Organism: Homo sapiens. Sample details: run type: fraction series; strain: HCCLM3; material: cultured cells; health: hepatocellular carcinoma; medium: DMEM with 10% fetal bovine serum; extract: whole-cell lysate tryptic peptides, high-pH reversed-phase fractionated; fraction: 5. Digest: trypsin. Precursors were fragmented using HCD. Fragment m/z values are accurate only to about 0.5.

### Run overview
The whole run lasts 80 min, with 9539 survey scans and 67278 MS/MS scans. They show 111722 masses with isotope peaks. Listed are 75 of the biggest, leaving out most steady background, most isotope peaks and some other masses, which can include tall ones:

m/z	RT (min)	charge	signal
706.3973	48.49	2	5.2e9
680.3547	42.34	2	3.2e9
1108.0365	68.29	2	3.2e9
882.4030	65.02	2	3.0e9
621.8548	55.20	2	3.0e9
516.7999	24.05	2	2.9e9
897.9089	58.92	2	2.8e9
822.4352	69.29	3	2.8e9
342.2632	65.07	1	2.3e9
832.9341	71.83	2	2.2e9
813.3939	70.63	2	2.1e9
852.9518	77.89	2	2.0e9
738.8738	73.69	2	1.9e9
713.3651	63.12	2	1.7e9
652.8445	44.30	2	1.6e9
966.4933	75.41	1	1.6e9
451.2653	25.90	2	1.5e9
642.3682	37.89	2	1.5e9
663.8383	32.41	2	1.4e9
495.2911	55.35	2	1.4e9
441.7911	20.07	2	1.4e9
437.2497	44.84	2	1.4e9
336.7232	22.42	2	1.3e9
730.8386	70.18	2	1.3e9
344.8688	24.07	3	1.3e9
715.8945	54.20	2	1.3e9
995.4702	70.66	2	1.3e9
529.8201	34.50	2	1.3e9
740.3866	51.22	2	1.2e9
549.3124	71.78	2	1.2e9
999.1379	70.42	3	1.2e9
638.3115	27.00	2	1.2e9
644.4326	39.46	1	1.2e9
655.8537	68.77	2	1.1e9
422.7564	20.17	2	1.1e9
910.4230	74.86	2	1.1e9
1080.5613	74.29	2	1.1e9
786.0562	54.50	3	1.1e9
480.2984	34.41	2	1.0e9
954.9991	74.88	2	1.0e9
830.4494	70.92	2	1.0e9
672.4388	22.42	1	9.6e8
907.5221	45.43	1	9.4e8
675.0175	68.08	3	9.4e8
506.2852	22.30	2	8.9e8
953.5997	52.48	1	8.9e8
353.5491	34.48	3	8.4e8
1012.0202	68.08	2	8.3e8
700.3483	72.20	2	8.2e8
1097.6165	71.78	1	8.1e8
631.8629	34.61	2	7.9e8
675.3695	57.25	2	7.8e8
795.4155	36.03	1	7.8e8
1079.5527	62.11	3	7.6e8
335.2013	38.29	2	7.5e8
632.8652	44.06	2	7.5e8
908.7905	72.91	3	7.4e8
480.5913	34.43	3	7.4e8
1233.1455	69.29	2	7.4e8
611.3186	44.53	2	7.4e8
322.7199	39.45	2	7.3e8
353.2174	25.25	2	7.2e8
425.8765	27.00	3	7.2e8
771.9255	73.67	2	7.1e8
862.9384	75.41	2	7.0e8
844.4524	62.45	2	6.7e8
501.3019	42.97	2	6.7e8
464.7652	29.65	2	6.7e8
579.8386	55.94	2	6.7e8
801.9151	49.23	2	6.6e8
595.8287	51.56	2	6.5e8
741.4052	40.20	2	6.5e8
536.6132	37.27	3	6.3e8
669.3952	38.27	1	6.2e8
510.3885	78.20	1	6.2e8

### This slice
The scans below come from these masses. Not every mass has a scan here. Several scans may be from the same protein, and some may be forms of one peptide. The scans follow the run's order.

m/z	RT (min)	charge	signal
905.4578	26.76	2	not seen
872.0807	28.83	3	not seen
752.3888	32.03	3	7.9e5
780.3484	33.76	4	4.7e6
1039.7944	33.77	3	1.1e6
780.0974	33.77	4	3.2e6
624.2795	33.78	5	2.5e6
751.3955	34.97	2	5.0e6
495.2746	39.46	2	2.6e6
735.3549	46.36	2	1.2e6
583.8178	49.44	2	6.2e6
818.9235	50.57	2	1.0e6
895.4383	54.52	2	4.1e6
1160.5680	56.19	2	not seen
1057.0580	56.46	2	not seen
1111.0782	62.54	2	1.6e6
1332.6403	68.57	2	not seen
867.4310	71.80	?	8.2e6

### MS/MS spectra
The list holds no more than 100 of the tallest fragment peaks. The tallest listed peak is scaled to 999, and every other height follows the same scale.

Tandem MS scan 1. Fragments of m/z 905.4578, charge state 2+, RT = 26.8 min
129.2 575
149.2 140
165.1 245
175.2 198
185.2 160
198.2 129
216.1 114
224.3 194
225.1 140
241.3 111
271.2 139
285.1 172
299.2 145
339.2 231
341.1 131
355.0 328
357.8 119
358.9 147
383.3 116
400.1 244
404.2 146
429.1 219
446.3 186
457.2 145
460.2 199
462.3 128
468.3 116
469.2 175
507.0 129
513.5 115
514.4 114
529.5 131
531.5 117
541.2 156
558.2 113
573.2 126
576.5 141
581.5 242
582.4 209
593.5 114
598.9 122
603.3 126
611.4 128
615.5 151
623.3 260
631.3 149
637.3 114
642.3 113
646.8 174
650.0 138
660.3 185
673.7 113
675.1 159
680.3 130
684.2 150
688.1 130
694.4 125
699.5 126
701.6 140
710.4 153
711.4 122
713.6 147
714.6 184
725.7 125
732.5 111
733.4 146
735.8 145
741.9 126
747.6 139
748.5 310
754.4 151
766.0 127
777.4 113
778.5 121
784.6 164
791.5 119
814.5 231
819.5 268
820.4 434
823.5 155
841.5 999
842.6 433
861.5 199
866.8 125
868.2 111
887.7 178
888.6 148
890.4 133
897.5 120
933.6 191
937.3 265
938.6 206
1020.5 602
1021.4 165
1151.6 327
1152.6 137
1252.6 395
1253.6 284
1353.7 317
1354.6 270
Candidate peptides:
1) KLNTTTMSNATANSSIR, 0.99
What each peak is:
* 175.2 = y1
* 462.3 = y4
* 748.5 = y7
* 819.5 = y8
* 933.6 = y9
* 1020.5 = y10
* 1151.6 = y11
* 1252.6 = y12
* 1353.7 = y13
* 841.5 = y16(2+)
* 457.2 = b4
* 271.2 = y2-17
* 339.2 = b3-17
* 541.2 = b5-17
* 642.3 = b6-17
* 631.3 = a6
* 576.5 = y11(2+) or y5
* 1021.4 = y10 iso1
* 1152.6 = y11 iso1
* 1253.6 = y12 iso1
* 1354.6 = y13 iso1

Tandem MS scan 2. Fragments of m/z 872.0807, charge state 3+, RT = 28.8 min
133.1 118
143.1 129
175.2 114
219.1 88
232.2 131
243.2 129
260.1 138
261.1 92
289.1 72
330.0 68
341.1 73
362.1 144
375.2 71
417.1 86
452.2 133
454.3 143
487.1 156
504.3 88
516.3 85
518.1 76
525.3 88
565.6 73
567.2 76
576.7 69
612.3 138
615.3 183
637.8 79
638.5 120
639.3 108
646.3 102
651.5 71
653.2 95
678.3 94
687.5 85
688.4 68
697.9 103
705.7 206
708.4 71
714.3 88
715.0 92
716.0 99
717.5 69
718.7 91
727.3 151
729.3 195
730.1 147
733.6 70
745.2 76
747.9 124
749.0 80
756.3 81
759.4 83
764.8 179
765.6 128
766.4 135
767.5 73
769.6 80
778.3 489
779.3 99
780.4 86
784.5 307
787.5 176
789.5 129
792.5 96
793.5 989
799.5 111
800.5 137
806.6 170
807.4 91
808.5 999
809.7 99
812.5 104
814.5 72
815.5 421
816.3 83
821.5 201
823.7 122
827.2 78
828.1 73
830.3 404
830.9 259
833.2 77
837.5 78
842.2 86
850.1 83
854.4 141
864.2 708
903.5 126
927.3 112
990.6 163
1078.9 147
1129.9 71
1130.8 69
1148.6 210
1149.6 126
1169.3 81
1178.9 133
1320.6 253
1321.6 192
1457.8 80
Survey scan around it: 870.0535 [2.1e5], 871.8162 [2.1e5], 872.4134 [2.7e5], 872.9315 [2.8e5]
Candidate peptides:
1) VC[Carbamidomethyl]PTC[Carbamidomethyl]QQVLAHGDASSHQALHAAR, 0.99
What each peak is:
* 175.2 = y1
* 454.3 = y4
* 567.2 = y5
* 638.5 = y6
* 766.4 = y7
* 903.5 = y8
* 990.6 = y9
* 1148.6 = y11
* 1320.6 = y13
* 1457.8 = y14
* 764.8 = y15(2+)
* 821.5 = y16(2+)
* 1129.9 = y21(2+)
* 260.1 = b2
* 769.6 = b14(2+)
* 729.3 = y14(2+) or b6-17
* 767.5 = y7 iso1
* 1321.6 = y13 iso1

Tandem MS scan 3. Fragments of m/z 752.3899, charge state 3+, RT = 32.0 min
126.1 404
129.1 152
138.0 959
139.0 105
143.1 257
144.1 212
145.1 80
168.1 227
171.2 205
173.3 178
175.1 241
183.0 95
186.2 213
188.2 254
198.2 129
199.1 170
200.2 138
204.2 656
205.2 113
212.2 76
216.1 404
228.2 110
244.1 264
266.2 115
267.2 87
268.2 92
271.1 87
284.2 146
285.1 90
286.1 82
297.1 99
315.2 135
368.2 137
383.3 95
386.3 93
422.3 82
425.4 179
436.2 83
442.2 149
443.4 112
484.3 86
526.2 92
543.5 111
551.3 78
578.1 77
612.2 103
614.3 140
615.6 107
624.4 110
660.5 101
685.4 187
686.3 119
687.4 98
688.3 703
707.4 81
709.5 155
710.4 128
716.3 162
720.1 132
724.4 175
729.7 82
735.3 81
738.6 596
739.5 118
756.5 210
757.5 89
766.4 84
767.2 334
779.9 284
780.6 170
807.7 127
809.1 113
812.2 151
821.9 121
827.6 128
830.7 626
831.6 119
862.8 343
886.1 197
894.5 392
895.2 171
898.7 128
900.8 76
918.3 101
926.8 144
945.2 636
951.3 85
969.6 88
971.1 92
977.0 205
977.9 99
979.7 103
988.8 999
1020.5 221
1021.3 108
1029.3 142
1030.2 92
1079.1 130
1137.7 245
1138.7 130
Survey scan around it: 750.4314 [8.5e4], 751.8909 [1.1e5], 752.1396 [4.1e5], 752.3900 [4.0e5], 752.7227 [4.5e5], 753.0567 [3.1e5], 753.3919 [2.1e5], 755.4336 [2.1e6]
Candidate peptides: no reliable match

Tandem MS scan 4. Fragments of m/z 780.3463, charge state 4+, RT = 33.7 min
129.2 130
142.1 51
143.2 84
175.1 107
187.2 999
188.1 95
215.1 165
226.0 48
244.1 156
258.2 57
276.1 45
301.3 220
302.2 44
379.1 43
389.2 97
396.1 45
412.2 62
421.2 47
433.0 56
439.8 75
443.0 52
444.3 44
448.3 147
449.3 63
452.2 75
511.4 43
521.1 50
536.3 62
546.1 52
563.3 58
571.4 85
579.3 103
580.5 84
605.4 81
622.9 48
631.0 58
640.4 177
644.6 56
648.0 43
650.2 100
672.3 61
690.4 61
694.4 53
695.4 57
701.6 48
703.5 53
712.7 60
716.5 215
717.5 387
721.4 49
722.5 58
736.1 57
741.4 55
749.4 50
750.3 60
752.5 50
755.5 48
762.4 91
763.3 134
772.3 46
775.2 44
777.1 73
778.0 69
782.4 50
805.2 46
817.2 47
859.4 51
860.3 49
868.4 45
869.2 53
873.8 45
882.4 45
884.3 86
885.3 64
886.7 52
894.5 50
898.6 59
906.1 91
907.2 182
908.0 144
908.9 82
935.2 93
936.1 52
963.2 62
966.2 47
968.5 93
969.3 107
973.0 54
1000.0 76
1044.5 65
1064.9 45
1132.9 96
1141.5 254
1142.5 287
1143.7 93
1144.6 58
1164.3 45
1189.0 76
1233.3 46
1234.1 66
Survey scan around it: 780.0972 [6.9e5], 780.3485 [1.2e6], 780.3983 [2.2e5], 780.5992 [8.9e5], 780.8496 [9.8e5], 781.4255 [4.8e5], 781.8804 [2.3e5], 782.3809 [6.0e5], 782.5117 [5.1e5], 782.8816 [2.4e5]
Candidate peptides:
1) TLTSGGHAEHEGKPYC[Carbamidomethyl]N[Deamidated]HPC[Carbamidomethyl]YAAMFGPK, 0.50
2) TLTSGGHAEHEGKPYC[Carbamidomethyl]NHPC[Carbamidomethyl]YAAMFGPK with an M+1 precursor, 0.30
The extra dalton could be deamidation or an isotope peak.
What each peak is, assuming the first:
* 244.1 = y2
* 301.3 = y3
* 448.3 = y4
* 579.3 = y5
* 650.2 = y6
* 721.4 = y7
* 884.3 = y8
* 1044.5 = y9
* 1141.5 = y10
* 571.4 = y10(2+)
* 605.4 = y15(3+)
* 1000.0 = y17(2+)
* 1132.9 = y19(2+)
* 906.1 = y24(3+)
* 935.2 = y25(3+)
* 215.1 = b2
* 187.2 = a2

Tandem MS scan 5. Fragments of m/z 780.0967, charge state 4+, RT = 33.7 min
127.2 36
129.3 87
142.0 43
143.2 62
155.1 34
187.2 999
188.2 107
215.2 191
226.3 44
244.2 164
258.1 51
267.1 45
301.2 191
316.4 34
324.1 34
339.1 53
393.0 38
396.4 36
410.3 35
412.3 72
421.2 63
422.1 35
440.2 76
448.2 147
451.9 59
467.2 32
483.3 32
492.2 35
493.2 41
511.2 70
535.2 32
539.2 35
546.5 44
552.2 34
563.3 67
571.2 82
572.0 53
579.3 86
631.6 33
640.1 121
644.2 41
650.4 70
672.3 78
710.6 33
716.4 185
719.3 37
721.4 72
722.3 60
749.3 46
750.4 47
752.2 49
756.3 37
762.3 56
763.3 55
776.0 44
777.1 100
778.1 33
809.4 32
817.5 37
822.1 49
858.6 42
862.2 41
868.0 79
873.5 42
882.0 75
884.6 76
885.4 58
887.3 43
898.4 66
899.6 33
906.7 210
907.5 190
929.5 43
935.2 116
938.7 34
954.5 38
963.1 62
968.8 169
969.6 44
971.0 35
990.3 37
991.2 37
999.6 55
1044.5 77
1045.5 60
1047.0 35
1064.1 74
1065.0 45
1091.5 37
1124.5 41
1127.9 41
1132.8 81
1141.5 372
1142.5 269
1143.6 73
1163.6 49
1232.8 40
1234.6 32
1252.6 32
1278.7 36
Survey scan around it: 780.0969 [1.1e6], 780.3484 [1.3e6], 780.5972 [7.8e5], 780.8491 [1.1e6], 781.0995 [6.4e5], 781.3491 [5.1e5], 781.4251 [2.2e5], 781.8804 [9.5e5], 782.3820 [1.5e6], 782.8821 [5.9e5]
Candidate peptides:
1) TLTSGGHAEHEGKPYC[Carbamidomethyl]NHPC[Carbamidomethyl]YAAMFGPK, 0.99
What each peak is:
* 244.2 = y2
* 301.2 = y3
* 448.2 = y4
* 579.3 = y5
* 650.4 = y6
* 721.4 = y7
* 1044.5 = y9
* 1141.5 = y10
* 571.2 = y10(2+)
* 1278.7 = y11
* 640.1 = y11(2+)
* 777.1 = y13(2+)
* 906.7 = y15(2+)
* 971.0 = y16(2+)
* 999.6 = y17(2+)
* 1064.1 = y18(2+)
* 1132.8 = y19(2+)
* 968.8 = y26(3+)
* 215.2 = b2
* 1234.6 = b22(2+)
* 187.2 = a2
* 1045.5 = y9 iso1
* 1142.5 = y10 iso1

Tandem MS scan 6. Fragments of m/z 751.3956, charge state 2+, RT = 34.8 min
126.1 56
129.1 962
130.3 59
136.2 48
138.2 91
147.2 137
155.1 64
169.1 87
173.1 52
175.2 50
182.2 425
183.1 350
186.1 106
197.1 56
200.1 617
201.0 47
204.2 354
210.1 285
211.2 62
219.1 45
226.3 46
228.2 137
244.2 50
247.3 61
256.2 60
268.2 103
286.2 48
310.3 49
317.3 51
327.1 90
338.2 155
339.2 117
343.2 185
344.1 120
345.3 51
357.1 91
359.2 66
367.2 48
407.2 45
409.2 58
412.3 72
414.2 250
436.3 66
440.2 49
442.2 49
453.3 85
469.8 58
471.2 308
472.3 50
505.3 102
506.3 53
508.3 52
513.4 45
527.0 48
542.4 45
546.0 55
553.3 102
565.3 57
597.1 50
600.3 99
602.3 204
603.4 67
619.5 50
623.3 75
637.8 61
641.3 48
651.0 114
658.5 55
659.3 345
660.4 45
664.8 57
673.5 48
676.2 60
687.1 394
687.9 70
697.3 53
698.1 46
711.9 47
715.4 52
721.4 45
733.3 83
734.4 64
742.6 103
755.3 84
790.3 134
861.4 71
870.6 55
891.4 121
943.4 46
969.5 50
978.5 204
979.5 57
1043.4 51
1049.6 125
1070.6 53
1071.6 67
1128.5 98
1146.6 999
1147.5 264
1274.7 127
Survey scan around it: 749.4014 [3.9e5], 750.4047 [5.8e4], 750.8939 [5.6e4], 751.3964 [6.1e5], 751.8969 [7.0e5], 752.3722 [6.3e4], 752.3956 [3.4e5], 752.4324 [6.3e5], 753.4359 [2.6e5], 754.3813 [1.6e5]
Candidate peptides:
1) QVKPASTMGMGPLGK, 0.99
What each peak is:
* 147.2 = y1
* 204.2 = y2
* 317.3 = y3
* 414.2 = y4
* 471.2 = y5
* 602.3 = y6
* 659.3 = y7
* 790.3 = y8
* 891.4 = y9
* 978.5 = y10
* 1049.6 = y11
* 1146.6 = y12
* 1274.7 = y13
* 228.2 = b2
* 453.3 = b4
* 129.1 = y1-18
* 186.1 = y2-18
* 1128.5 = y12-18
* 210.1 = b2-18
* 338.2 = b3-18
* 436.3 = b4-17
* 1070.6 = b11-18
* 1071.6 = b11-17
* 200.1 = a2
* 742.6 = p-18(2+)
* 472.3 = y5 iso1
* 603.4 = y6 iso1
* 660.4 = y7 iso1
* 979.5 = y10 iso1
* 1147.5 = y12 iso1

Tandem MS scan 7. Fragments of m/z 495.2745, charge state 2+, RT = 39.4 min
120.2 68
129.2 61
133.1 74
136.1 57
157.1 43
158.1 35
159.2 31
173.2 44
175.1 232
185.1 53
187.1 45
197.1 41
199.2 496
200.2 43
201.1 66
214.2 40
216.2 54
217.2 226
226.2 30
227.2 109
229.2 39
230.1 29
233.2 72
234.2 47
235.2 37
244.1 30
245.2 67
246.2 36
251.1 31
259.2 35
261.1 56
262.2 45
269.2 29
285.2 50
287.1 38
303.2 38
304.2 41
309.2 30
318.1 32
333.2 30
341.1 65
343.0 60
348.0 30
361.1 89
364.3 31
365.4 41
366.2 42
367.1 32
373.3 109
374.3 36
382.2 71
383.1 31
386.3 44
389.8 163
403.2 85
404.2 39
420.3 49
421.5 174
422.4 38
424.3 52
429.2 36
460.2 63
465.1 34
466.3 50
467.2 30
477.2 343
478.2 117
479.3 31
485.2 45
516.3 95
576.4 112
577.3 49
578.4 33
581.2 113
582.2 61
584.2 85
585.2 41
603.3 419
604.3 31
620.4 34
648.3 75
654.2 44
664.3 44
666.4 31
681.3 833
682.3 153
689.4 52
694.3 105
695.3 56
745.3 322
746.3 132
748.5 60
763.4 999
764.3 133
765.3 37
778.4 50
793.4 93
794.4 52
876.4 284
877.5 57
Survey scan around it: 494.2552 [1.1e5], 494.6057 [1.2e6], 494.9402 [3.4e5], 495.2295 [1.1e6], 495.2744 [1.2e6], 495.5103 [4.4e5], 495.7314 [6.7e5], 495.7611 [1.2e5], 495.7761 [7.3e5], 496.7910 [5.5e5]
Candidate peptides:
1) ILC[Carbamidomethyl]SLVER, 0.99
What each peak is:
* 175.1 = y1
* 304.2 = y2
* 403.2 = y3
* 516.3 = y4
* 603.3 = y5
* 763.4 = y6
* 876.4 = y7
* 227.2 = b2
* 157.1 = y1-18
* 287.1 = y2-17
* 373.3 = y6-18(2+)
* 199.2 = a2
* 604.3 = y5 iso1
* 764.3 = y6 iso1
* 877.5 = y7 iso1

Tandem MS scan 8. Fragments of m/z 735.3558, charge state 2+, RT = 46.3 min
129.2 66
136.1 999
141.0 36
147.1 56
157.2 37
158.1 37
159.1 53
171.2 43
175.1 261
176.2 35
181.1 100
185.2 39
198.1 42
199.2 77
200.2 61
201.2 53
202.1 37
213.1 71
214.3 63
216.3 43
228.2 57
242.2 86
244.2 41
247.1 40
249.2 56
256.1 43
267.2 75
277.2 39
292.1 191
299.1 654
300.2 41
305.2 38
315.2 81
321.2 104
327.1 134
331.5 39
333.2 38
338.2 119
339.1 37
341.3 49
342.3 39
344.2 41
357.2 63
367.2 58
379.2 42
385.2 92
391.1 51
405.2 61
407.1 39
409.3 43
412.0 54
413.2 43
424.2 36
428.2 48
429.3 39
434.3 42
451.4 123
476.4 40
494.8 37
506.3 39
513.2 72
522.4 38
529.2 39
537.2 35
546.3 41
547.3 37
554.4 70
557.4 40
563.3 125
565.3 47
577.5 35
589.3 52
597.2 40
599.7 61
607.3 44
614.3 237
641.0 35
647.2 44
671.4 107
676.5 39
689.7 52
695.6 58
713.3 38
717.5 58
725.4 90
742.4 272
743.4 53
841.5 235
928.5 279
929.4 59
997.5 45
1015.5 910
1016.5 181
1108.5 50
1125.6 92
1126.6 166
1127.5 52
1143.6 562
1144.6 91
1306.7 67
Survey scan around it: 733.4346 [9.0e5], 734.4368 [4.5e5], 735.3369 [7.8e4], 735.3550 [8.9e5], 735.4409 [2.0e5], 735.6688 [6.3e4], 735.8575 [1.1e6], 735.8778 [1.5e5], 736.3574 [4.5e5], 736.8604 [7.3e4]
Candidate peptides:
1) YYQSSVQYLYR, 0.99
What each peak is:
* 175.1 = y1
* 338.2 = y2
* 451.4 = y3
* 614.3 = y4
* 742.4 = y5
* 841.5 = y6
* 928.5 = y7
* 1015.5 = y8
* 1143.6 = y9
* 1306.7 = y10
* 327.1 = b2
* 157.2 = y1-18
* 158.1 = y1-17
* 321.2 = y2-17
* 725.4 = y5-17
* 997.5 = y8-18
* 1125.6 = y9-18
* 1126.6 = y9-17
* 563.3 = y9-18(2+)
* 299.1 = a2
* 743.4 = y5 iso1
* 929.4 = y7 iso1
* 1016.5 = y8 iso1
* 1127.5 = y9-17 iso1
* 1144.6 = y9 iso1

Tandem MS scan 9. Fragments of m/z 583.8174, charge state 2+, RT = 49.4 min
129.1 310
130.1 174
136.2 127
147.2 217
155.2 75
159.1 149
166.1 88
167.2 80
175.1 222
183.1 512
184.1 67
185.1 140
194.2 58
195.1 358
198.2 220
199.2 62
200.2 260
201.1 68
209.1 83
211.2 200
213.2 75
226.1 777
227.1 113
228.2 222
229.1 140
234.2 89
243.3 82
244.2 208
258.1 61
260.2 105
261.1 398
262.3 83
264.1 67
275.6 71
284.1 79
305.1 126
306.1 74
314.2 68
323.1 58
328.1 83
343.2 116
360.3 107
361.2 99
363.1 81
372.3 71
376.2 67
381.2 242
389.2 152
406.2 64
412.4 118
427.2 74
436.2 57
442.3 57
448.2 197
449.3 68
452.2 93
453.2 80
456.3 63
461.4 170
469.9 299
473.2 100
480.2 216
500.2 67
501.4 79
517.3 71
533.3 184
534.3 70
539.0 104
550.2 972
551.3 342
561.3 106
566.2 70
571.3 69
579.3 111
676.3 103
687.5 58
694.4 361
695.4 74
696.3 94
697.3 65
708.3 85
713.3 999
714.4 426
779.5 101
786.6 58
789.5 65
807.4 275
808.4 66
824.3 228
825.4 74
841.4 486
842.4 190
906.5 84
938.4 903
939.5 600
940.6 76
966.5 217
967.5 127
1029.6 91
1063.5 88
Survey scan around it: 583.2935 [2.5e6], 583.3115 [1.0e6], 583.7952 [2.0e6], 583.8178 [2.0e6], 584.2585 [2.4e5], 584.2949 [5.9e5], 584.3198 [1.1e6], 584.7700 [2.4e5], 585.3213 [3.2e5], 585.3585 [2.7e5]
Candidate peptides:
1) HGWVVDLVNK, 0.99
What each peak is:
* 147.2 = y1
* 261.1 = y2
* 360.3 = y3
* 473.2 = y4
* 687.5 = y6
* 786.6 = y7
* 1029.6 = y9
* 195.1 = b2
* 381.2 = b3
* 480.2 = b4
* 579.3 = b5
* 694.4 = b6
* 807.4 = b7
* 906.5 = b8
* 129.1 = y1-18
* 244.2 = y2-17
* 343.2 = y3-17
* 456.3 = y4-17
* 571.3 = y5-17
* 363.1 = b3-18
* 561.3 = b5-18
* 676.3 = b6-18
* 789.5 = b7-18
* 452.2 = a4
* 159.1 = immonium W
* 695.4 = b6 iso1
* 808.4 = b7 iso1

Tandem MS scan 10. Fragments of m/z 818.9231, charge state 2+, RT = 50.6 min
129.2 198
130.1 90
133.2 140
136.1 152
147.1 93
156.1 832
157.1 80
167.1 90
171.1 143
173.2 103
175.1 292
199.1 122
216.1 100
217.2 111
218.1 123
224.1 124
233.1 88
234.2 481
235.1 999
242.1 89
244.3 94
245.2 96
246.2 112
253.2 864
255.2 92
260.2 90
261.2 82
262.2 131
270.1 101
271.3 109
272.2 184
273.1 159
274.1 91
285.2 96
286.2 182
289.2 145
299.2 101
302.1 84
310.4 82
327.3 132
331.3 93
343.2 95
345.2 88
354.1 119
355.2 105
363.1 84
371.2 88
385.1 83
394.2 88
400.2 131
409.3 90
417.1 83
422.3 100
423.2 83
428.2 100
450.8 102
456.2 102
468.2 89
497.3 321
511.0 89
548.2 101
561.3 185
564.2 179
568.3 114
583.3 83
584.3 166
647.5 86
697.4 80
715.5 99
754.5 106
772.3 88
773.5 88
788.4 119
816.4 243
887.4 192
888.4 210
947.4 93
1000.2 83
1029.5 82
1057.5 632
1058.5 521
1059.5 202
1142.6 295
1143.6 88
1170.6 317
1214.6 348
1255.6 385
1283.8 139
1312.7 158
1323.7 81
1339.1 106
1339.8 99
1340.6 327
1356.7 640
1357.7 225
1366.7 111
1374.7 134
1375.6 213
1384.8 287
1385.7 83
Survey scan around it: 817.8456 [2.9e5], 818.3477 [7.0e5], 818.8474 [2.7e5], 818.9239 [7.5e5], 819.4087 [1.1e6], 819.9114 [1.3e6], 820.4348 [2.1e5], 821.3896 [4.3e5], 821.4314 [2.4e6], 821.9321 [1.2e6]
Candidate peptides:
1) RDQPAFTPSGILTPH, 0.99
What each peak is:
* 156.1 = y1
* 253.2 = y2
* 354.1 = y3
* 272.2 = b2
* 400.2 = b3
* 497.3 = b4
* 568.3 = b5
* 715.5 = b6
* 816.4 = b7
* 1057.5 = b10
* 1170.6 = b11
* 1283.8 = b12
* 1384.8 = b13
* 235.1 = y2-18
* 255.2 = b2-17
* 697.4 = b6-18
* 1366.7 = b13-18
* 129.2 = a1
* 244.3 = a2
* 1058.5 = b10 iso1
* 1385.7 = b13 iso1

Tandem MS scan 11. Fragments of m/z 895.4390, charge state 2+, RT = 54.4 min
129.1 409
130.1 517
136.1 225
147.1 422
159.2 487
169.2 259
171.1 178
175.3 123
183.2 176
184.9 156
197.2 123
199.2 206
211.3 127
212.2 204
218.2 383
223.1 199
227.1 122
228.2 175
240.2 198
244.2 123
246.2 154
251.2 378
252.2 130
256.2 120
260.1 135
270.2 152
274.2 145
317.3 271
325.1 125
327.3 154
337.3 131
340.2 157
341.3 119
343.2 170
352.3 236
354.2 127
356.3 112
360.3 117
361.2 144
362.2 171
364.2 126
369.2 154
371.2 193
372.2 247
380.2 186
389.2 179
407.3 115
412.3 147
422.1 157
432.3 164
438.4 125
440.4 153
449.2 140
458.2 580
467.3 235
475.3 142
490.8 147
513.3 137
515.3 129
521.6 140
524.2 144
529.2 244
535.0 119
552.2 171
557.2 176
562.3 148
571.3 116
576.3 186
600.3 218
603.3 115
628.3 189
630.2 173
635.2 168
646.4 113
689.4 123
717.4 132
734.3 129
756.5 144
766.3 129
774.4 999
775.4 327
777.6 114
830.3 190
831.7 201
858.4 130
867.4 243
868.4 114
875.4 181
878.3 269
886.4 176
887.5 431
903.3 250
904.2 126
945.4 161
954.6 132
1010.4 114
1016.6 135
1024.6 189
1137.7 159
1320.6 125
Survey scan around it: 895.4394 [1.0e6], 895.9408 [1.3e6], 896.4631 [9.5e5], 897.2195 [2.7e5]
Candidate peptides:
1) WSDYTLHLPTGSDVAK, 0.99
What each peak is:
* 147.1 = y1
* 218.2 = y2
* 317.3 = y3
* 432.3 = y4
* 576.3 = y6
* 774.4 = y8
* 887.5 = y9
* 1024.6 = y10
* 1137.7 = y11
* 274.2 = b2
* 389.2 = b3
* 552.2 = b4
* 766.3 = b6
* 903.3 = b7
* 1016.6 = b8
* 129.1 = y1-18
* 130.1 = y1-17
* 256.2 = b2-18
* 371.2 = b3-18
* 635.2 = b5-18
* 246.2 = a2
* 361.2 = a3
* 524.2 = a4
* 875.4 = a7
* 136.1 = immonium Y
* 775.4 = y8 iso1
* 904.2 = b7 iso1

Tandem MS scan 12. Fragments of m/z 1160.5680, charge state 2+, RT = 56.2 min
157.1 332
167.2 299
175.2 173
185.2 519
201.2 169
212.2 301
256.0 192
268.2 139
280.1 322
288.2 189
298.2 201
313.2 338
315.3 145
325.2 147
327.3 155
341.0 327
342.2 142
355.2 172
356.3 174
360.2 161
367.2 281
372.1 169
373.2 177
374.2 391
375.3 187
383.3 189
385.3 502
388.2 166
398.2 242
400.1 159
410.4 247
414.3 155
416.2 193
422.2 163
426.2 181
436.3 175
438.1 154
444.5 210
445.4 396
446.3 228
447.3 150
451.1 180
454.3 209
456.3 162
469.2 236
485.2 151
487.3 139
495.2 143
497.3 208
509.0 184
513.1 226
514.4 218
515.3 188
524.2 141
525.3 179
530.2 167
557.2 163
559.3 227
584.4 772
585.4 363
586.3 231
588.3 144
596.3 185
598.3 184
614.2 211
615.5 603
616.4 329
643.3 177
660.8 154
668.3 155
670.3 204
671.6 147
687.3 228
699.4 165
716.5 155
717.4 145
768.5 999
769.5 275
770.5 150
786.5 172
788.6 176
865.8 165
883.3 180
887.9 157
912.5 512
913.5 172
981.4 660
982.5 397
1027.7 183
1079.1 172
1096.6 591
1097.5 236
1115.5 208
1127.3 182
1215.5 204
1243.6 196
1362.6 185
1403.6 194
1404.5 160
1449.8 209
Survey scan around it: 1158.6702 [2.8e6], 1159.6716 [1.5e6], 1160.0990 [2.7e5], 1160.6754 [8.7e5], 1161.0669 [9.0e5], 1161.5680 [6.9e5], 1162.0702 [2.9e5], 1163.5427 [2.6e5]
Candidate peptides:
1) SSPSISPNTSFTSDGSPSPLGGIK, 0.99
What each peak is:
* 374.2 = y4
* 487.3 = y5
* 584.4 = y6
* 671.6 = y7
* 768.5 = y8
* 912.5 = y10
* 1027.7 = y11
* 1215.5 = y13
* 1362.6 = y14
* 1449.8 = y15
* 981.4 = y20(2+)
* 175.2 = b2
* 559.3 = b6
* 356.3 = y4-18
* 469.2 = y5-18
* 157.1 = b2-18
* 341.0 = b4-18
* 454.3 = b5-18
* 585.4 = y6 iso1
* 769.5 = y8 iso1
* 913.5 = y10 iso1

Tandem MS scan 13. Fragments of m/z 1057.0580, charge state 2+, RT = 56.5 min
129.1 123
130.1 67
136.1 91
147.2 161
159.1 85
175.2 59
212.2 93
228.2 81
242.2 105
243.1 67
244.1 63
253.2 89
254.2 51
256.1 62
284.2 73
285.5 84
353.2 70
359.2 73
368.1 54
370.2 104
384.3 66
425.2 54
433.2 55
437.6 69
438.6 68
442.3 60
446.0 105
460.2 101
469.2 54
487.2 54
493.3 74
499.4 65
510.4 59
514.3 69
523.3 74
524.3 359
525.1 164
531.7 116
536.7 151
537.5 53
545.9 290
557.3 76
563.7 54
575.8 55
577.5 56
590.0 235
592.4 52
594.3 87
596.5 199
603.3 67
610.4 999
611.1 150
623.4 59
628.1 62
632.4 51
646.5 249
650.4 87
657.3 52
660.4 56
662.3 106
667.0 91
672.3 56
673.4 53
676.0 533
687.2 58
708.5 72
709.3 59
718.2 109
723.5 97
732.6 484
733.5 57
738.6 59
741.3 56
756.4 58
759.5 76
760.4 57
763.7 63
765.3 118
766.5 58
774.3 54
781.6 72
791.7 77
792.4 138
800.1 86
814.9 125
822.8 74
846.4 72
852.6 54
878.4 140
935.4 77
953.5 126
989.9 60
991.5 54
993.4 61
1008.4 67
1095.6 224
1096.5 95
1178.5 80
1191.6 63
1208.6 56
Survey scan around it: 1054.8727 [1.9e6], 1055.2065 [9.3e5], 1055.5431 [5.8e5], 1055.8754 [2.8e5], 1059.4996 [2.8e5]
Candidate peptides:
1) GDIRPAIETHEMLYQVIK, 0.99
What each peak is:
* 147.2 = y1
* 359.2 = y3
* 650.4 = y5
* 763.7 = y6
* 442.3 = b4
* 610.4 = b6
* 723.5 = b7
* 852.6 = b8
* 953.5 = b9
* 545.9 = b10(2+)
* 676.0 = b12(2+)
* 732.6 = b13(2+)
* 129.1 = y1-18
* 242.2 = y2-18
* 632.4 = y5-18
* 425.2 = b4-17
* 592.4 = b6-18
* 136.1 = immonium Y

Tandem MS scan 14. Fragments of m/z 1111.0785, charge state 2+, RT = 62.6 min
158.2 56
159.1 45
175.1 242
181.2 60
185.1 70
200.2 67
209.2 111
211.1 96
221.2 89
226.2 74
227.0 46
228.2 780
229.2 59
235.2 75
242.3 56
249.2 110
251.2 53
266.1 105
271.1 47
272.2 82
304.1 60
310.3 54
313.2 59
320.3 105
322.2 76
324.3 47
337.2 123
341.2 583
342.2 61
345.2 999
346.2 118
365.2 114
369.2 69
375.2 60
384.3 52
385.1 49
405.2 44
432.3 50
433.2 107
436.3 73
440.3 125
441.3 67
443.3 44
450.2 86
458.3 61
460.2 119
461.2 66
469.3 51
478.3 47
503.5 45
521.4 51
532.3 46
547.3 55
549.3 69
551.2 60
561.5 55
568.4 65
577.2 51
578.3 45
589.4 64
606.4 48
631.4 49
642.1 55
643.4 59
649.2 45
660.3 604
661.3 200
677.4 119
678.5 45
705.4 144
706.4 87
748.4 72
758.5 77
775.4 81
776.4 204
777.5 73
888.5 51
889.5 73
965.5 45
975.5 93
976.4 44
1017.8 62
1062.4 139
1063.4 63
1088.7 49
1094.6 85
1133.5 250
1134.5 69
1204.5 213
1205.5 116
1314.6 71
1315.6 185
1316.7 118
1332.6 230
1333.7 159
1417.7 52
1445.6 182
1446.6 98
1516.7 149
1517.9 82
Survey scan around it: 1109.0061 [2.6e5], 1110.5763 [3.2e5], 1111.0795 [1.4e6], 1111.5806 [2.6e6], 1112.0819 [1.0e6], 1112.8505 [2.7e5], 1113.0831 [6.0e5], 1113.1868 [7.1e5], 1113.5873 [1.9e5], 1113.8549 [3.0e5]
Candidate peptides:
1) VQLVQHAIQAASSIDAEDGLR, 0.99
What each peak is:
* 175.1 = y1
* 345.2 = y3
* 460.2 = y4
* 589.4 = y5
* 660.3 = y6
* 775.4 = y7
* 888.5 = y8
* 975.5 = y9
* 1062.4 = y10
* 1133.5 = y11
* 1204.5 = y12
* 1332.6 = y13
* 1445.6 = y14
* 1516.7 = y15
* 228.2 = b2
* 341.2 = b3
* 440.3 = b4
* 568.4 = b5
* 705.4 = b6
* 776.4 = b7
* 889.5 = b8
* 1088.7 = b10
* 271.1 = y2-17
* 443.3 = y4-17
* 643.4 = y6-17
* 1314.6 = y13-18
* 211.1 = b2-17
* 324.3 = b3-17
* 758.5 = b7-18
* 200.2 = a2
* 313.2 = a3
* 677.4 = a6
* 748.4 = a7
* 1315.6 = y13-17 or b13-18
* 661.3 = y6 iso1
* 777.5 = b7 iso1
* 976.4 = y9 iso1
* 1063.4 = y10 iso1
* 1134.5 = y11 iso1
* 1205.5 = y12 iso1
* 1446.6 = y14 iso1
* 1517.9 = y15 iso1

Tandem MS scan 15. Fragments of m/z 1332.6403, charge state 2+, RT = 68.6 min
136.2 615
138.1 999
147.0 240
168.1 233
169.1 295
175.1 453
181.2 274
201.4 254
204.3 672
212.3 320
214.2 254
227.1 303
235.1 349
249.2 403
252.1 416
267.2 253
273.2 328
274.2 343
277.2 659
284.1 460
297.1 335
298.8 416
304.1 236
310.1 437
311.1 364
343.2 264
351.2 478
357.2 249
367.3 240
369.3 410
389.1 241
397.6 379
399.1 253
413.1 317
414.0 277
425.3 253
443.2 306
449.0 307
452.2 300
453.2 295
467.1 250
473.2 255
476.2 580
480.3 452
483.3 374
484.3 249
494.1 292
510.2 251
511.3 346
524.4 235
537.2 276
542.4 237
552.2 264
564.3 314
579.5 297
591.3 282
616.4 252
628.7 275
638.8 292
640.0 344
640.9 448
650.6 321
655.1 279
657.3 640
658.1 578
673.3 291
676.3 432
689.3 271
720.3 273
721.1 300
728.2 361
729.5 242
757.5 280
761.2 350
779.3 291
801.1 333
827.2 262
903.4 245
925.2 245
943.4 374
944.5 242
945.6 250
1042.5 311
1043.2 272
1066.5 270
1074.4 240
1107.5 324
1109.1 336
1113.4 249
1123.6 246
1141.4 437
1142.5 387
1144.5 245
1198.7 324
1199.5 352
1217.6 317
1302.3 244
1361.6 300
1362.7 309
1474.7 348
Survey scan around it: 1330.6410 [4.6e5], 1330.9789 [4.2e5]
Candidate peptides:
1) IYQPEGEEGWLYGVVSHQDSITR with an M+1 precursor, 0.98
What each peak is:
* 175.1 = y1
* 389.1 = y3
* 476.2 = y4
* 591.3 = y5
* 943.4 = y8
* 1042.5 = y9
* 1141.4 = y10
* 1198.7 = y11
* 1361.6 = y12
* 1474.7 = y13
* 277.2 = b2
* 1123.6 = y10-18
* 249.2 = a2
* 136.2 = immonium Y
* 944.5 = y8 iso1
* 1142.5 = y10 iso1
* 1362.7 = y12 iso1

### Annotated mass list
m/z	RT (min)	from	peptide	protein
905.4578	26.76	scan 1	KLNTTTMSNATANSSIR	PRC1
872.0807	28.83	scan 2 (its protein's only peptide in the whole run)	VC[Carbamidomethyl]PTC[Carbamidomethyl]QQVLAHGDASSHQALHAAR	ZNF598 (rests on one peptide)
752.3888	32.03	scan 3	unknown	-
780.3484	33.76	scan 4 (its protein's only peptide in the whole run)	TLTSGGHAEHEGKPYC[Carbamidomethyl]N[Deamidated]HPC[Carbamidomethyl]YAAMFGPK (uncertain)	CRIP1, if the peptide is right (rests on one peptide)
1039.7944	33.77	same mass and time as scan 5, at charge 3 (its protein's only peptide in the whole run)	TLTSGGHAEHEGKPYC[Carbamidomethyl]NHPC[Carbamidomethyl]YAAMFGPK	CRIP1 (rests on one peptide)
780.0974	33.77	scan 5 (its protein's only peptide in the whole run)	TLTSGGHAEHEGKPYC[Carbamidomethyl]NHPC[Carbamidomethyl]YAAMFGPK	CRIP1 (rests on one peptide)
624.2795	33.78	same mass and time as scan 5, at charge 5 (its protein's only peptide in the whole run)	TLTSGGHAEHEGKPYC[Carbamidomethyl]NHPC[Carbamidomethyl]YAAMFGPK	CRIP1 (rests on one peptide)
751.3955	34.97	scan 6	QVKPASTMGMGPLGK	TCOF1
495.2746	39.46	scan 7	ILC[Carbamidomethyl]SLVER	TMEM168
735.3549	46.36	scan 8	YYQSSVQYLYR	DNAAF5
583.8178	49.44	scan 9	HGWVVDLVNK	USP24
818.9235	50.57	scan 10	RDQPAFTPSGILTPH	XRN2
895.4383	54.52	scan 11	WSDYTLHLPTGSDVAK	TMEM168
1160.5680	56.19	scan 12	SSPSISPNTSFTSDGSPSPLGGIK	XRN2
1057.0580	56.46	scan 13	GDIRPAIETHEMLYQVIK	EDEM3
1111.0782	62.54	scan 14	VQLVQHAIQAASSIDAEDGLR	EDEM3
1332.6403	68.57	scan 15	IYQPEGEEGWLYGVVSHQDSITR with an M+1 precursor	KDM3B
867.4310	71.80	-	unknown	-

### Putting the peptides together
- Scans 7 and 11: 2 peptides of Transmembrane protein 168 (TMEM168, Q9H0V1). These scans cover residues 135-142 and 622-637 of its 697 residues.
- Scans 10 and 12: 2 peptides of 5'-3' exoribonuclease 2 (XRN2, Q9H0D6). These scans cover residues 427-441 and 470-493 of its 950 residues.
- Scans 13 and 14: 2 peptides of ER degradation-enhancing alpha-mannosidase-like protein 3 (EDEM3, Q9BZQ6). These scans cover residues 363-380 and 607-627 of its 932 residues.